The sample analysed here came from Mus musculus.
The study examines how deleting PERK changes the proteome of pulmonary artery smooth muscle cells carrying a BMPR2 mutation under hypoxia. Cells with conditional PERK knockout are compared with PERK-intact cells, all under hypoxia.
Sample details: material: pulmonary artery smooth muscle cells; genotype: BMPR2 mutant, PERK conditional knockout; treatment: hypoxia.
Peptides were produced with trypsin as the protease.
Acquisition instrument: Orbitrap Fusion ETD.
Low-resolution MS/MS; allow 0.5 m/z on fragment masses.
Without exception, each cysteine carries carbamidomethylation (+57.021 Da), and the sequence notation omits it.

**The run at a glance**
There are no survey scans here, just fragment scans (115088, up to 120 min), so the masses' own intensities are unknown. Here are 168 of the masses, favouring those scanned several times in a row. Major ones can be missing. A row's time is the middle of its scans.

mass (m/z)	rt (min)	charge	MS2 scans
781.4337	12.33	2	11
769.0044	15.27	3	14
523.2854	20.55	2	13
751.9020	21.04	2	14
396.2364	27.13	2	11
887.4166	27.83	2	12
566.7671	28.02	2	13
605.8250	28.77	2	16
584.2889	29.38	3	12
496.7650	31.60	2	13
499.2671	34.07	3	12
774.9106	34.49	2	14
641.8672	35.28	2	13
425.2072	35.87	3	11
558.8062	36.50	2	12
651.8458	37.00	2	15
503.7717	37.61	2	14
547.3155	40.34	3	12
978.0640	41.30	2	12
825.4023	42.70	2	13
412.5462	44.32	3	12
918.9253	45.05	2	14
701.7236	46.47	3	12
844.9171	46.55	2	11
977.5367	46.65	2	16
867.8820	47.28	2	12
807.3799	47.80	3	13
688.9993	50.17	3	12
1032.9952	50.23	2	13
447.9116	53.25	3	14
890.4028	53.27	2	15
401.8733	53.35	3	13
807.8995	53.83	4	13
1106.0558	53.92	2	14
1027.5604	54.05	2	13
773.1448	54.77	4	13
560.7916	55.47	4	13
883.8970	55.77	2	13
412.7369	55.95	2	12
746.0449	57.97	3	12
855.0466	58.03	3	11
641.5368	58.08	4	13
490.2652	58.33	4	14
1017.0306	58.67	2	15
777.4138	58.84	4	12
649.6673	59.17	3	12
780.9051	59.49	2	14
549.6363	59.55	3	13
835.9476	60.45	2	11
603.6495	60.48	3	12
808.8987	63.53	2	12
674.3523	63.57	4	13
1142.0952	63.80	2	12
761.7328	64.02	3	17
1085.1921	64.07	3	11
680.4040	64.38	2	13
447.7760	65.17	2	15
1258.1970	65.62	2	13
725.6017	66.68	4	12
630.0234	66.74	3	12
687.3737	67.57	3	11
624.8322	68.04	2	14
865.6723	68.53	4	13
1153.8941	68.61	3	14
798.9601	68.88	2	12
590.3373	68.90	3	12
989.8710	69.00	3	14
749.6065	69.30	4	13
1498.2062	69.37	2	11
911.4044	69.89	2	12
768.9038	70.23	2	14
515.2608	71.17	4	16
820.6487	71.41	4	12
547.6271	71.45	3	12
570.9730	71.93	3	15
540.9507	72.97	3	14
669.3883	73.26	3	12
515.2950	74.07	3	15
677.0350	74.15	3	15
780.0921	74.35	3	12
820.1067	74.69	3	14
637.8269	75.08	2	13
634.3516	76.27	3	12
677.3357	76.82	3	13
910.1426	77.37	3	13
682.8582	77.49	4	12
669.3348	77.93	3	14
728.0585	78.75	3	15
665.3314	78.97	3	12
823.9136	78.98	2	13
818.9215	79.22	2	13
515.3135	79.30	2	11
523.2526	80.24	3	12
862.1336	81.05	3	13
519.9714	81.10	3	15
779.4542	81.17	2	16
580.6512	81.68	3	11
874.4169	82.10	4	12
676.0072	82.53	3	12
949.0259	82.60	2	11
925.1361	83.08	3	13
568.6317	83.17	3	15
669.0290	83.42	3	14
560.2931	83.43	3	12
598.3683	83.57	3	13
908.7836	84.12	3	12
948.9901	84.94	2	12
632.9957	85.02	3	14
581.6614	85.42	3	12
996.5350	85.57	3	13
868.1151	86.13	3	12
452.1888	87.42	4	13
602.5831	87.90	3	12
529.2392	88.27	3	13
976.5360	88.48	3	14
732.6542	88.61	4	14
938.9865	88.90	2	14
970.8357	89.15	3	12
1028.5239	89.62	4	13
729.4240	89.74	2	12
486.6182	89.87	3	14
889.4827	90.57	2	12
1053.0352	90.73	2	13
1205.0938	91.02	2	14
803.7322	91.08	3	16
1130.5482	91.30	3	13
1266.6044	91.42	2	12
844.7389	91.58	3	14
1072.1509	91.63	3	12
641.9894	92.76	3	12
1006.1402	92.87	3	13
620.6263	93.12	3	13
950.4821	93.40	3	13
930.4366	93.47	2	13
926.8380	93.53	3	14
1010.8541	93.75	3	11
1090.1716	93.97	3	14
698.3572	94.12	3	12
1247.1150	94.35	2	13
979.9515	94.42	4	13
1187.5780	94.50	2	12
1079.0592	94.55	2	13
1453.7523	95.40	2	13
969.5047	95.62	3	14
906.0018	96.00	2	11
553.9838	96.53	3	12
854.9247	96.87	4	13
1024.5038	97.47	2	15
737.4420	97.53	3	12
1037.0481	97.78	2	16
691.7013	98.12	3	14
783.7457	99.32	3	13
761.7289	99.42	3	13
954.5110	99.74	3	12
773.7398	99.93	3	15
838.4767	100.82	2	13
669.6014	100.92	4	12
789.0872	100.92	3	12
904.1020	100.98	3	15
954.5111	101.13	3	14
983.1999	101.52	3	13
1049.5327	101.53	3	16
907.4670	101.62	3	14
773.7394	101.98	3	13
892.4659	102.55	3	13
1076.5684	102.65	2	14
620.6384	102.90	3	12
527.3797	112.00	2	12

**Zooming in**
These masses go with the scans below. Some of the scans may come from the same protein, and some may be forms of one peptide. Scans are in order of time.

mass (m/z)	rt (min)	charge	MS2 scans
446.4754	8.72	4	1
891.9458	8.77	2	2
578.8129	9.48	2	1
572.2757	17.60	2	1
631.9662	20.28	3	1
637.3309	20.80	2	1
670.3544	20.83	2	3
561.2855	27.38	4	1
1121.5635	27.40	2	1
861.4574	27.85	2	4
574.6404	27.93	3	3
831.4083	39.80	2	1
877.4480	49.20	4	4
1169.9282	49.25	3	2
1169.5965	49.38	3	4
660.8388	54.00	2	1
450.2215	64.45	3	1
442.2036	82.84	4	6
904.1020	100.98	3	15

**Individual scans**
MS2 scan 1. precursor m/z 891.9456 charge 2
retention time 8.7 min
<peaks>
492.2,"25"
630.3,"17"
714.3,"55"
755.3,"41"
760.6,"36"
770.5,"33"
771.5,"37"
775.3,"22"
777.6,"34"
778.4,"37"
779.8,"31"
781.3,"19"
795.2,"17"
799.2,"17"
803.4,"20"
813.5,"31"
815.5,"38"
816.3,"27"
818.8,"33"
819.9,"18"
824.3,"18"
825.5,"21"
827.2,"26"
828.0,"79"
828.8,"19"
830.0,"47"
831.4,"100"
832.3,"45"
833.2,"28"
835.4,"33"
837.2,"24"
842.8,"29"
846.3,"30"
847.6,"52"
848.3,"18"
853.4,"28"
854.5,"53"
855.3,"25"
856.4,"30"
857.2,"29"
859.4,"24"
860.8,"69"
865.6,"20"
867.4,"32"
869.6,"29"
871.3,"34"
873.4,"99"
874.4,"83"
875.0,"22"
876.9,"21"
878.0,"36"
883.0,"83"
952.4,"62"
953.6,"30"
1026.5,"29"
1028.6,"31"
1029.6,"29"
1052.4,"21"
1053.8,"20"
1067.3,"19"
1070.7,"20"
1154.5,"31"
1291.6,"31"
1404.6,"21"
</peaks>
Leading candidate: GIAHLHSDHTPCGRPK, probability 0.98
Protein: TGF-beta receptor type-2 (Tgfbr2, Q62312)
Peak annotations:
831.4	b8
883.0	p-H2O++
952.4	y8
714.3	y6
832.3	b8 iso1
815.5	y7
771.5	y13++
1154.5	y10
1291.6	y11
492.2	b5
1404.6	y12
803.4	a8
1067.3	y9

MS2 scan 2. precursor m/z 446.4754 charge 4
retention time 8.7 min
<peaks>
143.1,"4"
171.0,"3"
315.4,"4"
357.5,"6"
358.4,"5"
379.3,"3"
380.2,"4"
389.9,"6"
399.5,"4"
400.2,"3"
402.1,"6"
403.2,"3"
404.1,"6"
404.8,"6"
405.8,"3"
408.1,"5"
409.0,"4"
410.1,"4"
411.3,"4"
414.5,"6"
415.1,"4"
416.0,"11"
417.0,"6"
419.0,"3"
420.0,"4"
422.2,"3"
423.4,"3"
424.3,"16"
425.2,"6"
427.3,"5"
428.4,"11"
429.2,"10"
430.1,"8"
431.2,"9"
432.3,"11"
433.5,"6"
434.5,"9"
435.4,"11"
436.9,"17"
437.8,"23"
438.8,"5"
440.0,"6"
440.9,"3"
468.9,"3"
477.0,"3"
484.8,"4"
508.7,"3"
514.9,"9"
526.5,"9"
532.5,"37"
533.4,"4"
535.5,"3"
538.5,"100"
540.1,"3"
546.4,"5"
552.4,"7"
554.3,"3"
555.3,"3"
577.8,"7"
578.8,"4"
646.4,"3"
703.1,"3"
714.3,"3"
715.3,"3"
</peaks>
Leading candidate: GIAHLHSDHTPCGRPK, probability 0.99
Protein: TGF-beta receptor type-2 (Tgfbr2, Q62312)
Peak annotations:
538.5	y14+++
532.5	y14-H2O+++
416.0	b8++
514.9	y13+++
526.5	b10-H2O++
431.2	y11+++
143.1	a2
714.3	y6
379.3	b4
171.0	b2
400.2	y3

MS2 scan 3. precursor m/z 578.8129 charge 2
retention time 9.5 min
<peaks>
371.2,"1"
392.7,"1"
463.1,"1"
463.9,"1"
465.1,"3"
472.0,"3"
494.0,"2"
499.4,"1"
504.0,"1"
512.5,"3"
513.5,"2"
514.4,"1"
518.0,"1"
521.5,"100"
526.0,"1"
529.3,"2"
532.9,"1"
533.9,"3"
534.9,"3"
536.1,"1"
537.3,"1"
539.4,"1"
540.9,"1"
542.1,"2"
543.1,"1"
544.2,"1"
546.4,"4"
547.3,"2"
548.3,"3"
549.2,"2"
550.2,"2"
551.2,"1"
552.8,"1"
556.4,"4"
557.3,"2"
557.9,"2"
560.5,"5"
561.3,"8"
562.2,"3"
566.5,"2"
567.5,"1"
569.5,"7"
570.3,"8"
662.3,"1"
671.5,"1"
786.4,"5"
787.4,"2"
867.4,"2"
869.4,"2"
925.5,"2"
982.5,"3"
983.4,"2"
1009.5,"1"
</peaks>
Leading candidate: DVRGNQQALR, probability 0.99
Protein: V-type proton ATPase subunit a (Tcirg1, Q91W06)
Peak annotations:
521.5	y9++
786.4	y7
982.5	b9
472.0	y8++
983.4	b9 iso1
787.4	y7 iso1

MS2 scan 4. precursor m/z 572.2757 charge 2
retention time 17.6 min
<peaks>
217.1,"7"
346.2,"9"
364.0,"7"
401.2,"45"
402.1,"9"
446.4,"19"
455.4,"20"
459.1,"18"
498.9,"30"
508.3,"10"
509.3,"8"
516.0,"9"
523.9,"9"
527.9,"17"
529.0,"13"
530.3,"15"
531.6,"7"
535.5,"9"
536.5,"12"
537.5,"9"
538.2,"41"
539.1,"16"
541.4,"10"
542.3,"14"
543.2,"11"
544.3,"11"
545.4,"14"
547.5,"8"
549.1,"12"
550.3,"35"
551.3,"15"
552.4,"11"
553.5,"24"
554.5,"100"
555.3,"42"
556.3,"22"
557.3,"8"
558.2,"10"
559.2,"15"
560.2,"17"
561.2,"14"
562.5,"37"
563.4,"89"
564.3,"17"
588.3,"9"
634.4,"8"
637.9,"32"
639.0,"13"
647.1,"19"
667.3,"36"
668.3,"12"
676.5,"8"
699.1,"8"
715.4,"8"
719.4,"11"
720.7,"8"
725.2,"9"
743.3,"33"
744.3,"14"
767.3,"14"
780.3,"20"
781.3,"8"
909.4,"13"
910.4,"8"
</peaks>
Leading candidate: FSELEHPER, probability 0.99
Protein: TGF-beta receptor type-2 (Tgfbr2, Q62312)
Peak annotations:
563.4	p-H2O++
401.2	y3
538.2	y4
667.3	y5
743.3	b6
498.9	y8++
455.4	y7++
780.3	y6
459.1	b4-H2O
539.1	y4 iso1
744.3	b6 iso1
909.4	y7
668.3	y5 iso1
402.1	y3 iso1
725.2	b6-H2O
588.3	b5-H2O
781.3	y6 iso1
910.4	y7 iso1
364.0	b3
217.1	b2-H2O

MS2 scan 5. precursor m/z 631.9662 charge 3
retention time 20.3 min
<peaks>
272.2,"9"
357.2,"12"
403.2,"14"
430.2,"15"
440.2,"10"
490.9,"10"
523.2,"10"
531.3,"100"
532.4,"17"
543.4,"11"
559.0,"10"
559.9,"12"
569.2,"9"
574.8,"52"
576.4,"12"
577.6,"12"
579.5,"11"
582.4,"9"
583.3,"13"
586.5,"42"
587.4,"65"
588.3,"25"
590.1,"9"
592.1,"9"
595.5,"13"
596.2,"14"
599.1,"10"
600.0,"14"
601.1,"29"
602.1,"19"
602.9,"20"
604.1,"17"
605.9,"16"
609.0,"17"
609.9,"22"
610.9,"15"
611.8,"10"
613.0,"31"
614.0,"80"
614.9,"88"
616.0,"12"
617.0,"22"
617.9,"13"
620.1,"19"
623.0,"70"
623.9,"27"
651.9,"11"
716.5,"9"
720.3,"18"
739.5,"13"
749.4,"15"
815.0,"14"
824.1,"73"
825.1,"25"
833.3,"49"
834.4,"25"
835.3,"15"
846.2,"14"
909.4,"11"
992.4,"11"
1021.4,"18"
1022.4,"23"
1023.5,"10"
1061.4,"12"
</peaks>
Leading candidate: SCSQEKIPEDGSLNTTK, probability 0.99
Protein: TGF-beta receptor type-2 (Tgfbr2, Q62312)
Peak annotations:
531.3	y10++
824.1	y15++ or b15++
587.4	b10++ or y11++
833.3	b7
834.4	b7 iso1
720.3	y7 or b6
1061.4	y10
576.4	y5
651.9	y12++
592.1	b5
716.5	y13++ or b13++

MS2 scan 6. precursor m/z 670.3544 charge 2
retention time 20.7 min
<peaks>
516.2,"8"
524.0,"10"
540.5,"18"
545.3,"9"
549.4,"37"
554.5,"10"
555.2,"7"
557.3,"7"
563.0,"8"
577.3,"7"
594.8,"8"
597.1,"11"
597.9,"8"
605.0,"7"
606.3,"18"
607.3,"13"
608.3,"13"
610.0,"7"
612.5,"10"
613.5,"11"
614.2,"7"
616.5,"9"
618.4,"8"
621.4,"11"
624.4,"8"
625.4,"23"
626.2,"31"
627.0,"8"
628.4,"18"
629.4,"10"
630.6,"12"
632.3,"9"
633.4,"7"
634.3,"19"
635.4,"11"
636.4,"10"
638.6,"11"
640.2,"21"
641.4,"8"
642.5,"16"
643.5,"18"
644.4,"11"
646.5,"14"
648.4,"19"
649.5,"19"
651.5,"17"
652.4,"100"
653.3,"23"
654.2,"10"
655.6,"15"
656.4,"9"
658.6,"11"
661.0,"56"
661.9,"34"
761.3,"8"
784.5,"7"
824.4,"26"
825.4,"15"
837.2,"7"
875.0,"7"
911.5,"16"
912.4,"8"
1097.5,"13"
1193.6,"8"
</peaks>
Leading candidate: LEWSPVHKSEK, probability 0.99
Protein: V-type proton ATPase subunit H (Atp6v1h, Q8BVE3)
Peak annotations:
661.0	p-H2O++
549.4	y9++
824.4	y7
628.4	y5
911.5	y8
825.4	y7 iso1
1097.5	y9
629.4	y5 iso1
516.2	b4
1193.6	b10
912.4	y8 iso1
605.0	y10-H2O++

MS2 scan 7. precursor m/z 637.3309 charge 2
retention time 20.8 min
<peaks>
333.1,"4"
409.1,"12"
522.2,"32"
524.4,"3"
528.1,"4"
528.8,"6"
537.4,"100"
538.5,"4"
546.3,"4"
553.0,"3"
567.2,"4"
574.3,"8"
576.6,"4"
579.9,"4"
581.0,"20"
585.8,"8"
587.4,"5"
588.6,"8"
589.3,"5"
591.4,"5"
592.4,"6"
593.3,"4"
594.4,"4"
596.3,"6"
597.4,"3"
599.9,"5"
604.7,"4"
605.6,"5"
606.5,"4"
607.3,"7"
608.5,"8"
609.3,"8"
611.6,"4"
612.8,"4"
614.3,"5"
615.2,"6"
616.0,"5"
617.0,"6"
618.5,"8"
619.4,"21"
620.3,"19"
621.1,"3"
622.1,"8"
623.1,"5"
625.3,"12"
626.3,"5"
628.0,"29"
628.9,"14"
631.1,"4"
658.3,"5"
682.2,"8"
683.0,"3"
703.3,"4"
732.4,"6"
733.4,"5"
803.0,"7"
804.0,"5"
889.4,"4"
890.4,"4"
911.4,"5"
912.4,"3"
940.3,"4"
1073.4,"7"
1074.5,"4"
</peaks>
Leading candidate: LSPSWESSKPR, probability 0.99
Protein: TGF-beta receptor type-2 (Tgfbr2, Q62312)
Peak annotations:
537.4	y9++
628.0	p-H2O++
581.0	y10++
574.3	y5
703.3	y6
889.4	y7

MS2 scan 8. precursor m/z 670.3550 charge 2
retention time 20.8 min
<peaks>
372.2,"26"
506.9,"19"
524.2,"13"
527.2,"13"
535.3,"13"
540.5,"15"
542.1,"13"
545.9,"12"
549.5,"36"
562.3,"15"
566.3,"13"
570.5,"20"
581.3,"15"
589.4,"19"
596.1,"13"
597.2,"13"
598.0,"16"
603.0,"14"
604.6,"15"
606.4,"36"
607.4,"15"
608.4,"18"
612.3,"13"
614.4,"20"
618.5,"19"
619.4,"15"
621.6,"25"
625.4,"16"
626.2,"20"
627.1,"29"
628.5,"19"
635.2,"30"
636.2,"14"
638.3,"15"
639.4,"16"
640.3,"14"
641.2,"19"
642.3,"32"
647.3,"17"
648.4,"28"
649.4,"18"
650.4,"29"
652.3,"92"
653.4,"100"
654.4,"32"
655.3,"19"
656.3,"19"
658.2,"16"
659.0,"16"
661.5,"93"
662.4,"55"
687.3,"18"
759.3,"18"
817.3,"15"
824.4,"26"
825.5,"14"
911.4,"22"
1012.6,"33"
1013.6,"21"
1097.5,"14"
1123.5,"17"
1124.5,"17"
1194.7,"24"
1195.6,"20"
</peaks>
Same precursor as scan 6 and at about the same time. Recurring here: that scan's y7, y8, y9 and y9++.
Leading candidate: LEWSPVHKSEK, probability 0.90
Protein: V-type proton ATPase subunit H (Atp6v1h, Q8BVE3)
Peak annotations:
661.5	p-H2O++
549.5	y9++
824.4	y7
911.4	y8
825.5	y7 iso1
1097.5	y9

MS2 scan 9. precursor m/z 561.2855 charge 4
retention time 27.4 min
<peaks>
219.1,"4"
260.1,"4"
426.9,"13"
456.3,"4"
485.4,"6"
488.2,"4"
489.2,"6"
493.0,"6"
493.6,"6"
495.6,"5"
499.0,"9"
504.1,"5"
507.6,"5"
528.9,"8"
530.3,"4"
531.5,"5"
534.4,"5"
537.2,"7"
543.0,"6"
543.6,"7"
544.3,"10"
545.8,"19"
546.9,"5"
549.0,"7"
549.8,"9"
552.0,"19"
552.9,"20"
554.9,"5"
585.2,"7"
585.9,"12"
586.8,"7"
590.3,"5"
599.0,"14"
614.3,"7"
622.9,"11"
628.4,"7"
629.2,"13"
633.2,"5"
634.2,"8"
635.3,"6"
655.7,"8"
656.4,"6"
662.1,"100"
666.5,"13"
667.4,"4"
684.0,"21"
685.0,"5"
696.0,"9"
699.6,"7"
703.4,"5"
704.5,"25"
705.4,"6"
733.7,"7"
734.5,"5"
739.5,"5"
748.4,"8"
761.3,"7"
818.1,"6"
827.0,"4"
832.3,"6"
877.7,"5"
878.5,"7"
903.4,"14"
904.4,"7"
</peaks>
Leading candidate: MKVEMEQGLSKETHEAAPVK, probability 0.99
Protein: Hexokinase-2 (Hk2, O08528)
Peak annotations:
662.1	y18+++
704.5	y19+++
684.0	y13++
599.0	y11++
666.5	b18+++
426.9	y8++
585.9	y16+++
696.0	b12++
499.0	y14+++
748.4	b6
655.7	y12++
614.3	y6
485.4	y5
260.1	b2
488.2	b4

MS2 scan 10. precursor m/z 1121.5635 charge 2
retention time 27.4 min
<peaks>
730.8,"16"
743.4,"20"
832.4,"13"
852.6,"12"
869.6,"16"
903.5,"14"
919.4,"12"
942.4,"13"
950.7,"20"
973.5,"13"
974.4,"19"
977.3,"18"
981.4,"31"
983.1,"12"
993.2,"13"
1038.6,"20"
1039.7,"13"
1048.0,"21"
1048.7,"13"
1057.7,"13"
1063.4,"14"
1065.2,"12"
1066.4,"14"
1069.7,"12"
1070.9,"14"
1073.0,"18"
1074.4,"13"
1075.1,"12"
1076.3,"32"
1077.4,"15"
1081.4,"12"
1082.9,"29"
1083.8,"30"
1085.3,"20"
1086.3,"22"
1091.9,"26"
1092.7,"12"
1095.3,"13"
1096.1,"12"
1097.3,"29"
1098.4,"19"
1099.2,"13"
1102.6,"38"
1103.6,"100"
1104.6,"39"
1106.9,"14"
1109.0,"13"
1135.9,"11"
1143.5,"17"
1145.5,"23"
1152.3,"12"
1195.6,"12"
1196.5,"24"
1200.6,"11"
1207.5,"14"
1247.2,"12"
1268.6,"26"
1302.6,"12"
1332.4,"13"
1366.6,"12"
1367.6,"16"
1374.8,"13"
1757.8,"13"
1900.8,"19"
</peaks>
Leading candidate: MKVEMEQGLSKETHEAAPVK, probability 0.90
Protein: Hexokinase-2 (Hk2, O08528)
Peak annotations:
981.4	y9
1196.5	y11
1757.8	b15
942.4	y17++
852.6	y8
1366.6	y13

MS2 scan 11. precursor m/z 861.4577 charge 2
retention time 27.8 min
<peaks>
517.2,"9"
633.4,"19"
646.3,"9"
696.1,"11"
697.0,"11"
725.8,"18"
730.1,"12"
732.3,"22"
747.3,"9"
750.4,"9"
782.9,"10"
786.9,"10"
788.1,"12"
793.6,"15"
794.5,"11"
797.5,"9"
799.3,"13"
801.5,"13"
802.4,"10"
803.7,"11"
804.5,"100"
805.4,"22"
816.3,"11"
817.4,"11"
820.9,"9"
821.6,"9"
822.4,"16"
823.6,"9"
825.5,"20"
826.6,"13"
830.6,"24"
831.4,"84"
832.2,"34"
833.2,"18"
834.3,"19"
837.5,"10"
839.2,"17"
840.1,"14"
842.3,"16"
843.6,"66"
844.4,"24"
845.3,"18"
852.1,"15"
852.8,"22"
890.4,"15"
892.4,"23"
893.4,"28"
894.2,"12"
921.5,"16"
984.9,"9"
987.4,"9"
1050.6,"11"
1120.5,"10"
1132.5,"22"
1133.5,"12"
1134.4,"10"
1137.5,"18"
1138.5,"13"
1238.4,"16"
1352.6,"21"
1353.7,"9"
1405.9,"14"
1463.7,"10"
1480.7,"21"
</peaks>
Leading candidate: LKQNTSEQFETVAVK, probability 0.99
Protein: TGF-beta receptor type-2 (Tgfbr2, Q62312)
Peak annotations:
1480.7	y13
1352.6	y12
1137.5	y10
1238.4	y11
921.5	y8
793.6	y7
801.5	b7
1138.5	y10 iso1
1050.6	y9
1120.5	y10-NH3
1463.7	y13-NH3
1353.7	y12 iso1
646.3	y6
517.2	y5

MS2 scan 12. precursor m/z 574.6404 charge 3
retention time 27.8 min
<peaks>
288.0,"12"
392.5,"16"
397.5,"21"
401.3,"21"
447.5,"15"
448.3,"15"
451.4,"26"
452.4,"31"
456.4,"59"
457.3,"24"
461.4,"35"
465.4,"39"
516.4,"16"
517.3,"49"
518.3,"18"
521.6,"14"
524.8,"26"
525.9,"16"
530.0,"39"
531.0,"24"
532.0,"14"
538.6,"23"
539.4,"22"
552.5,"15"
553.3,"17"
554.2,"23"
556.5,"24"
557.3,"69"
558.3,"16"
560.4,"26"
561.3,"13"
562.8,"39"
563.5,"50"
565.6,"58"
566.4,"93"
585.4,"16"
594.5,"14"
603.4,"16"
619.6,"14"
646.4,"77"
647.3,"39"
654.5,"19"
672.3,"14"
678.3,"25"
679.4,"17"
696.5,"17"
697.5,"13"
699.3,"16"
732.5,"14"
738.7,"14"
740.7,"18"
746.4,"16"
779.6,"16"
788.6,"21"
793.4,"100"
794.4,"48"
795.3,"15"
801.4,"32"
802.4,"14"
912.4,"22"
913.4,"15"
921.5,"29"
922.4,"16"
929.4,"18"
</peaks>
Same neutral mass as scan 11, in a different charge state and at about the same time. The peaks in common include that scan's b7, y5, y6, y7 and y8.
Leading candidate: LKQNTSEQFETVAVK, probability 0.99
Protein: TGF-beta receptor type-2 (Tgfbr2, Q62312)
Peak annotations:
793.4	y7
646.4	y6
517.3	y5
794.4	y7 iso1
465.4	b8++
647.3	y6 iso1
461.4	y8++
801.4	b7
921.5	y8
401.3	b7++
788.6	b14++
518.3	y5 iso1
929.4	b8
603.4	b10++
585.4	b5
922.4	y8 iso1
672.3	b6
802.4	b7 iso1

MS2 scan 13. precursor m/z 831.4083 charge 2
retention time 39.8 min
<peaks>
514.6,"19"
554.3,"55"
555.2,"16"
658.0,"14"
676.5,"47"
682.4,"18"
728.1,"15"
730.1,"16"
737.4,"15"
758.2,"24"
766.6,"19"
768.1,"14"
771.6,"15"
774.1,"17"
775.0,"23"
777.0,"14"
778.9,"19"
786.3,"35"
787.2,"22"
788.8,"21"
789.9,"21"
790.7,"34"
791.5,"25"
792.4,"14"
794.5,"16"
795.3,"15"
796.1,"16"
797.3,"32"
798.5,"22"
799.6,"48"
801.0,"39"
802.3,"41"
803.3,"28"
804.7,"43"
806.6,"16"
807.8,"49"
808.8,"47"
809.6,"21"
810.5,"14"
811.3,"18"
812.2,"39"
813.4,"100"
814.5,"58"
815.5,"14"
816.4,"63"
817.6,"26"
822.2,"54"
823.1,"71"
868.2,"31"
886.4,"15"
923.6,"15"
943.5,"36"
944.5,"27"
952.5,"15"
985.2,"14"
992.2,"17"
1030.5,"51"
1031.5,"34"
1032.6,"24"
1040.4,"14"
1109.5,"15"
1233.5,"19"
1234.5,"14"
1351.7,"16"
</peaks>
Leading candidate: FYSSFSGGFKGPQPR, probability 0.99
Protein: von Willebrand factor A domain-containing protein 5A (Vwa5a, Q99KC8)
Peak annotations:
554.3	y5
822.2	p-H2O++
1030.5	y10
676.5	y13++
943.5	y9
1031.5	y10 iso1
944.5	y9 iso1
758.2	b7-H2O or y14++
682.4	y6
555.2	y5 iso1
1351.7	y13
886.4	y8

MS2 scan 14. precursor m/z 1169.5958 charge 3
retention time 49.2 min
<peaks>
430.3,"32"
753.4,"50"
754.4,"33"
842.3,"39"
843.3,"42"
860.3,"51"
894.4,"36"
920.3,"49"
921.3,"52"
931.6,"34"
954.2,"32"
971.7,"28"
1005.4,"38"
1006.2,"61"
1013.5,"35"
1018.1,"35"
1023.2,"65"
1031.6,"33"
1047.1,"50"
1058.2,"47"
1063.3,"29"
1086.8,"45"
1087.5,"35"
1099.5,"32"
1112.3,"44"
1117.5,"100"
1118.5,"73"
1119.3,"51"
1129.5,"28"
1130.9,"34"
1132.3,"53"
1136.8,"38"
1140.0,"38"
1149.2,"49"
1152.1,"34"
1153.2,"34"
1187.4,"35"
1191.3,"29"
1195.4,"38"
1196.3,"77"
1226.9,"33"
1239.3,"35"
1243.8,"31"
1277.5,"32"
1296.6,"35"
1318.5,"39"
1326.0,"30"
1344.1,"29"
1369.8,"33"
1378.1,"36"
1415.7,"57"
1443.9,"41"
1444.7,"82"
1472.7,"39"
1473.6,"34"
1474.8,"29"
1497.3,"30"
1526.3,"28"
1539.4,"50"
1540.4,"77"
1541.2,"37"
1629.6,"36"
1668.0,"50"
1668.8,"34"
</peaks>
Leading candidate: LHSAVLGQSHSPPVAADHTEGPFSETTPLLPGTR, probability 0.90
Protein: V-type proton ATPase subunit a (Tcirg1, Q91W06)
Peak annotations:
1117.5	b11
1118.5	b11 iso1
1415.7	y13
753.4	y7
1539.4	b30++
1443.9	y28++
1472.7	y14
1378.1	b27++
1239.3	y24++
1018.1	b20++
1013.5	y19++
1473.6	y14 iso1
1099.5	b11-H2O

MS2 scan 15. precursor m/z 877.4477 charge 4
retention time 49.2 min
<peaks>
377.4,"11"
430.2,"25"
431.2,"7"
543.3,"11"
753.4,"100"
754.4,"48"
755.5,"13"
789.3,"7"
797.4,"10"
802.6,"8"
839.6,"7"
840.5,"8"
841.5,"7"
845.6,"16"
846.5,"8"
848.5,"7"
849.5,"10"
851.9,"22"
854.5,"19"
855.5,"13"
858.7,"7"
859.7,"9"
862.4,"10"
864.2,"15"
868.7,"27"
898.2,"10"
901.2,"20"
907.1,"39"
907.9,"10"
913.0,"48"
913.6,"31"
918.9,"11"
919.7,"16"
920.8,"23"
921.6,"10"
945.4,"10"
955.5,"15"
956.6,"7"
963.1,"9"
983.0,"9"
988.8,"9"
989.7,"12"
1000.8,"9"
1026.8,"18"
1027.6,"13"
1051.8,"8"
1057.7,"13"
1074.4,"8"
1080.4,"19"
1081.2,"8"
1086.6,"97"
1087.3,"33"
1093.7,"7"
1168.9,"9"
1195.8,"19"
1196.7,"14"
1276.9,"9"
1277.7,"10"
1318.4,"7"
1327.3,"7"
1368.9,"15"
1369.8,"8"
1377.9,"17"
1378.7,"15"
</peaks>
Leading candidate: LHSAVLGQSHSPPVAADHTEGPFSETTPLLPGTR, probability 0.90
Protein: V-type proton ATPase subunit a (Tcirg1, Q91W06)
Peak annotations:
753.4	y7
754.4	y7 iso1
430.2	y4
920.8	y17++
851.9	y16++ or b25+++
901.2	y26+++
1195.8	y23++
854.5	y8
1026.8	b30+++
1377.9	b27++
955.5	y9
1368.9	b27-H2O++
855.5	y8 iso1
377.4	y7++
543.3	y5
918.9	b27+++
1276.9	b25++
1000.8	y29+++
1168.9	b23++
963.1	y28+++
789.3	b8-NH3
1327.3	b26++
1318.4	b26-H2O++
956.6	y9 iso1
431.2	y4 iso1

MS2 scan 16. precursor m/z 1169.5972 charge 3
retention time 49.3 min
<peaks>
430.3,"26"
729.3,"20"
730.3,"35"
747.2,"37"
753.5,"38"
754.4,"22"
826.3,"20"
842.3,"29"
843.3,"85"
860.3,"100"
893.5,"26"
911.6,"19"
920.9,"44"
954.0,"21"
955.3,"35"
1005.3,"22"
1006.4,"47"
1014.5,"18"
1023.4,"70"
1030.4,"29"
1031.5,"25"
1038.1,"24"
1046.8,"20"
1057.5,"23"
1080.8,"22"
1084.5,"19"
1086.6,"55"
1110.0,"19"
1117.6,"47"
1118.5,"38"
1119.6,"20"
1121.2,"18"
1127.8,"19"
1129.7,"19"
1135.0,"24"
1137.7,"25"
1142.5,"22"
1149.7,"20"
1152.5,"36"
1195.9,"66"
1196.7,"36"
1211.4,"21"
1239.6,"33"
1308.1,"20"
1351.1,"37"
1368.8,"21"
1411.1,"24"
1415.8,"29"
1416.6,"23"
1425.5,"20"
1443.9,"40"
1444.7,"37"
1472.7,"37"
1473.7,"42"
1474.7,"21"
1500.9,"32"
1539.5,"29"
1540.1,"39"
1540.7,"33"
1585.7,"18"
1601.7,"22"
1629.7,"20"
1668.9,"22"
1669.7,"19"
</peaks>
The same precursor as scan 14 and at about the same time. The peaks in common include scan 14's b11, b30++, y7, y13, y14 and y28++.
Leading candidate: LHSAVLGQSHSPPVAADHTEGPFSETTPLLPGTR, probability 0.90
Protein: V-type proton ATPase subunit a (Tcirg1, Q91W06)
Peak annotations:
1195.9	y23++
1117.6	b11
920.9	y17++
1473.7	b29-H2O++
1443.9	y28++
1118.5	b11 iso1
753.5	y7
1351.1	y26++
1472.7	y14
955.3	y9
1030.4	b10
1415.8	y13
1539.5	b30++
893.5	b9
430.3	y4
1416.6	y13 iso1
1057.5	y31+++
754.4	y7 iso1
1601.7	y15
1368.8	b27-H2O++
954.0	b19++
1308.1	y25++
1046.8	b21++
911.6	y17-H2O++
1084.5	y10
1585.7	y31++

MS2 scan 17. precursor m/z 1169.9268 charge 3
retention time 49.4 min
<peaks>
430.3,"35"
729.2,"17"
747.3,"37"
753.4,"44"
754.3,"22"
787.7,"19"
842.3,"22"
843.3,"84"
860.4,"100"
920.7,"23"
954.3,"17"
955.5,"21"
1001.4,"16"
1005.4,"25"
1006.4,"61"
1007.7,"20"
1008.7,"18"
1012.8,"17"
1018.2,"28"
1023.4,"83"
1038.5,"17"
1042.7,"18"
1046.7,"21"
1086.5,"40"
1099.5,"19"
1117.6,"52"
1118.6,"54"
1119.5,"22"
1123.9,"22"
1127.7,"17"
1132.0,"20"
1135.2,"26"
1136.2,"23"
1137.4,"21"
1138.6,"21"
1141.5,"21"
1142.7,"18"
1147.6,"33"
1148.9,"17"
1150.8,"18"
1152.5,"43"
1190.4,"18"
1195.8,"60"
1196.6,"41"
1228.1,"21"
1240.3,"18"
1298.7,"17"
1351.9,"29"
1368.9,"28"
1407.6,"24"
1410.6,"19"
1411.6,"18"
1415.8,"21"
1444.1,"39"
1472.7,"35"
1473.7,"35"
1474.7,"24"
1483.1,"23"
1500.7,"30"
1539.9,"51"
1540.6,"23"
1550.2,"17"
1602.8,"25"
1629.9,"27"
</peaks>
Leading candidate: LHSAVLGQ[Deamidated]SHSPPVAADHTEGPFSETTPLLPGTR, probability 0.25
Protein: V-type proton ATPase subunit a (Tcirg1, Q91W06), if the peptide is right
Peak annotations:
1195.8	y23++
1118.6	b11
1539.9	b30++
753.4	y7
1086.5	y32+++ or b22-H2O++
1444.1	y28++
1473.7	y14 iso1
430.3	y4
1472.7	y14
1500.7	y29++
920.7	y17++
754.3	y7 iso1
1119.5	b11 iso1
1415.8	y13 or y27++
955.5	y9
1550.2	y30++
1298.7	y25-H2O++
954.3	b19++

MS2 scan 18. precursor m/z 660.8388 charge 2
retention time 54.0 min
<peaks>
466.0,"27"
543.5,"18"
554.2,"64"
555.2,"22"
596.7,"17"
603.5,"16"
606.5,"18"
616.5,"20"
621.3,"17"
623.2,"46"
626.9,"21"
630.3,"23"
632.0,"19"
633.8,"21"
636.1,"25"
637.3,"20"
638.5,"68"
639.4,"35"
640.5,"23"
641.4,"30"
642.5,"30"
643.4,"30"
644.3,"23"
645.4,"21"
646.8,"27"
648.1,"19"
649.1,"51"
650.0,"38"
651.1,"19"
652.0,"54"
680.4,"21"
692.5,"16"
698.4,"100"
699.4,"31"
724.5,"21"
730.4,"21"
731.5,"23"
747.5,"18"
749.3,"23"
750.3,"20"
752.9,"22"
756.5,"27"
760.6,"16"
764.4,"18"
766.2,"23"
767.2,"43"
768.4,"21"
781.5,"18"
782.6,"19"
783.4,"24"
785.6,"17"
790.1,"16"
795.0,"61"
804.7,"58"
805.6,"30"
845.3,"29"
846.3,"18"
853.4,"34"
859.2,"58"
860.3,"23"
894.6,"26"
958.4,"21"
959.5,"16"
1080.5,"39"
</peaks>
Leading candidate: KYALFSPSDHR, probability 0.90
Protein: DIS3-like exonuclease 2 (Dis3l2, Q8CI75)
Peak annotations:
698.4	y6
652.0	p-H2O++
699.4	y6 iso1
845.3	y7
894.6	b8
958.4	y8
846.3	y7 iso1
692.5	b6-H2O
959.5	y8 iso1

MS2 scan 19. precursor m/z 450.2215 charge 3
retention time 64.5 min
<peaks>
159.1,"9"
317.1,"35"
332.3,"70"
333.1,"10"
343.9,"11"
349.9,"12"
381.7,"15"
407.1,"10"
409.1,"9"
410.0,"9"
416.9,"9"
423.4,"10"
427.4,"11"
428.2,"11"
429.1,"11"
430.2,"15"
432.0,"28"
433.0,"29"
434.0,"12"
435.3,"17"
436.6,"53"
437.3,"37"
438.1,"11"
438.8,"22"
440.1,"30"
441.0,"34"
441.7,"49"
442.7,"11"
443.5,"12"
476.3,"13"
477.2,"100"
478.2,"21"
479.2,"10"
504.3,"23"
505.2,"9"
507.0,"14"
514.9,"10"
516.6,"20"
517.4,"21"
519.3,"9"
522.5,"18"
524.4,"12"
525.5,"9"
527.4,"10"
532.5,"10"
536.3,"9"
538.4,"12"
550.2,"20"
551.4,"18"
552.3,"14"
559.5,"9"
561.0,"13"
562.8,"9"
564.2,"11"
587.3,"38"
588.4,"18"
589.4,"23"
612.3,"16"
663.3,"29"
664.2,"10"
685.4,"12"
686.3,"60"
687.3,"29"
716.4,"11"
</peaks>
Leading candidate: CLIAEVWCAAR, probability 0.99
Protein: V-type proton ATPase subunit a (Tcirg1, Q91W06)
Peak annotations:
477.2	y4
332.3	y5++
686.3	b6
436.6	b7++
587.3	b5
317.1	y3
687.3	b6 iso1
663.3	y5
478.2	y4 iso1
588.4	b5 iso1
381.7	y6++
538.4	y9++
664.2	y5 iso1
159.1	imm(W)

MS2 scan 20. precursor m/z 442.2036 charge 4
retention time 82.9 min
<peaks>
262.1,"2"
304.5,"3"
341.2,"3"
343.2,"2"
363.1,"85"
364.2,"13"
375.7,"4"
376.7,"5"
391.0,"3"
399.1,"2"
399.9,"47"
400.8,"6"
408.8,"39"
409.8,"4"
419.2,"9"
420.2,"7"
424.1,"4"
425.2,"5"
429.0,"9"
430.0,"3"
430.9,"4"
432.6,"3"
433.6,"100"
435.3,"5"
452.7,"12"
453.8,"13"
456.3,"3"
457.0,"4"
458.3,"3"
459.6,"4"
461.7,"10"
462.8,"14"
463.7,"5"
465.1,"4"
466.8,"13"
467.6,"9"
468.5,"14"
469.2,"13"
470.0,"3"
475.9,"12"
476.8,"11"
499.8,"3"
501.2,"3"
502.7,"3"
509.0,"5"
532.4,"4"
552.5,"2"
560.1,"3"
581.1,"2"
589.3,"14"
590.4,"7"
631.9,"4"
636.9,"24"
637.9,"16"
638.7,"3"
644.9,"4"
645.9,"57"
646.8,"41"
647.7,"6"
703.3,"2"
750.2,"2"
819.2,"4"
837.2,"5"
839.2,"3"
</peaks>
Leading candidate: GFFAVYEAMCGGDITK, probability 0.90
Protein: Tolloid-like protein 2 (Tll2, Q9WVM6)
Peak annotations:
645.9	b12++
636.9	b12-H2O++

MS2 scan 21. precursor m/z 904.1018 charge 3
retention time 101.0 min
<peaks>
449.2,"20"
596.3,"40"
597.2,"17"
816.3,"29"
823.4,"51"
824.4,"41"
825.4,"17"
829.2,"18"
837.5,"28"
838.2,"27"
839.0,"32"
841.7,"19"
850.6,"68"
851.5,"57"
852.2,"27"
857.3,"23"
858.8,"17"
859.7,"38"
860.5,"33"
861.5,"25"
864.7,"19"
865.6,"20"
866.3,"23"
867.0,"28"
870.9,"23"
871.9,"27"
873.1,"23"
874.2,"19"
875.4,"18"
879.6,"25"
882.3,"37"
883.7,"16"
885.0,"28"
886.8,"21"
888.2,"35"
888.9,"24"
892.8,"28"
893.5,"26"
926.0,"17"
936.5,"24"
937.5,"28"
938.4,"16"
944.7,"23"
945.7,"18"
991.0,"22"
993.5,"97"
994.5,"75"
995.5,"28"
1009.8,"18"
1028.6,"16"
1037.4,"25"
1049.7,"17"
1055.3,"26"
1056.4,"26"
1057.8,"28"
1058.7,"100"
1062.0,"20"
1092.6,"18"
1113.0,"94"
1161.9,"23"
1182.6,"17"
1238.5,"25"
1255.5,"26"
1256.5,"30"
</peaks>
Leading candidate: unassigned

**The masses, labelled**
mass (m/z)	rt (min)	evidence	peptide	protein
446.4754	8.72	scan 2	GIAHLHSDHTPCGRPK	Tgfbr2
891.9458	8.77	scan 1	GIAHLHSDHTPCGRPK	Tgfbr2
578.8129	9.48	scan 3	DVRGNQQALR	Tcirg1
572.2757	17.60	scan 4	FSELEHPER	Tgfbr2
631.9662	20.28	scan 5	SCSQEKIPEDGSLNTTK	Tgfbr2
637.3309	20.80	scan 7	LSPSWESSKPR	Tgfbr2
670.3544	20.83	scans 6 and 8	LEWSPVHKSEK	Atp6v1h
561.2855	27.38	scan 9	MKVEMEQGLSKETHEAAPVK	Hk2
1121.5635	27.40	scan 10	MKVEMEQGLSKETHEAAPVK	Hk2
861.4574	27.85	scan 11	LKQNTSEQFETVAVK	Tgfbr2
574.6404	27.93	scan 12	LKQNTSEQFETVAVK	Tgfbr2
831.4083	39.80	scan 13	FYSSFSGGFKGPQPR	Vwa5a
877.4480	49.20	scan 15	LHSAVLGQSHSPPVAADHTEGPFSETTPLLPGTR	Tcirg1
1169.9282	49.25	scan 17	LHSAVLGQ[Deamidated]SHSPPVAADHTEGPFSETTPLLPGTR (only a guess)	Tcirg1, if the peptide is right
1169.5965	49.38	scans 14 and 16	LHSAVLGQSHSPPVAADHTEGPFSETTPLLPGTR	Tcirg1
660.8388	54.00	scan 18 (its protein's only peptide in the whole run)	KYALFSPSDHR	Dis3l2 (rests on one peptide)
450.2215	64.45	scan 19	CLIAEVWCAAR	Tcirg1
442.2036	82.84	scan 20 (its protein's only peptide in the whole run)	GFFAVYEAMCGGDITK	Tll2 (rests on one peptide)
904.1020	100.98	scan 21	not assigned	-

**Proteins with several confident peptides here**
- Scans 1, 2, 4, 5, 7, 11 and 12: 5 peptides of TGF-beta receptor type-2 (Tgfbr2, Q62312). These scans cover residues 197-207, 263-277, 357-372, 538-546 and 551-567 of its 567 residues.
- Scans 3, 14, 15, 16 and 19: 3 peptides of V-type proton ATPase subunit a (Tcirg1, Q91W06). These scans cover residues 110-119, 127-160 and 318-328 of its 834 residues. Scan 17 may belong here too.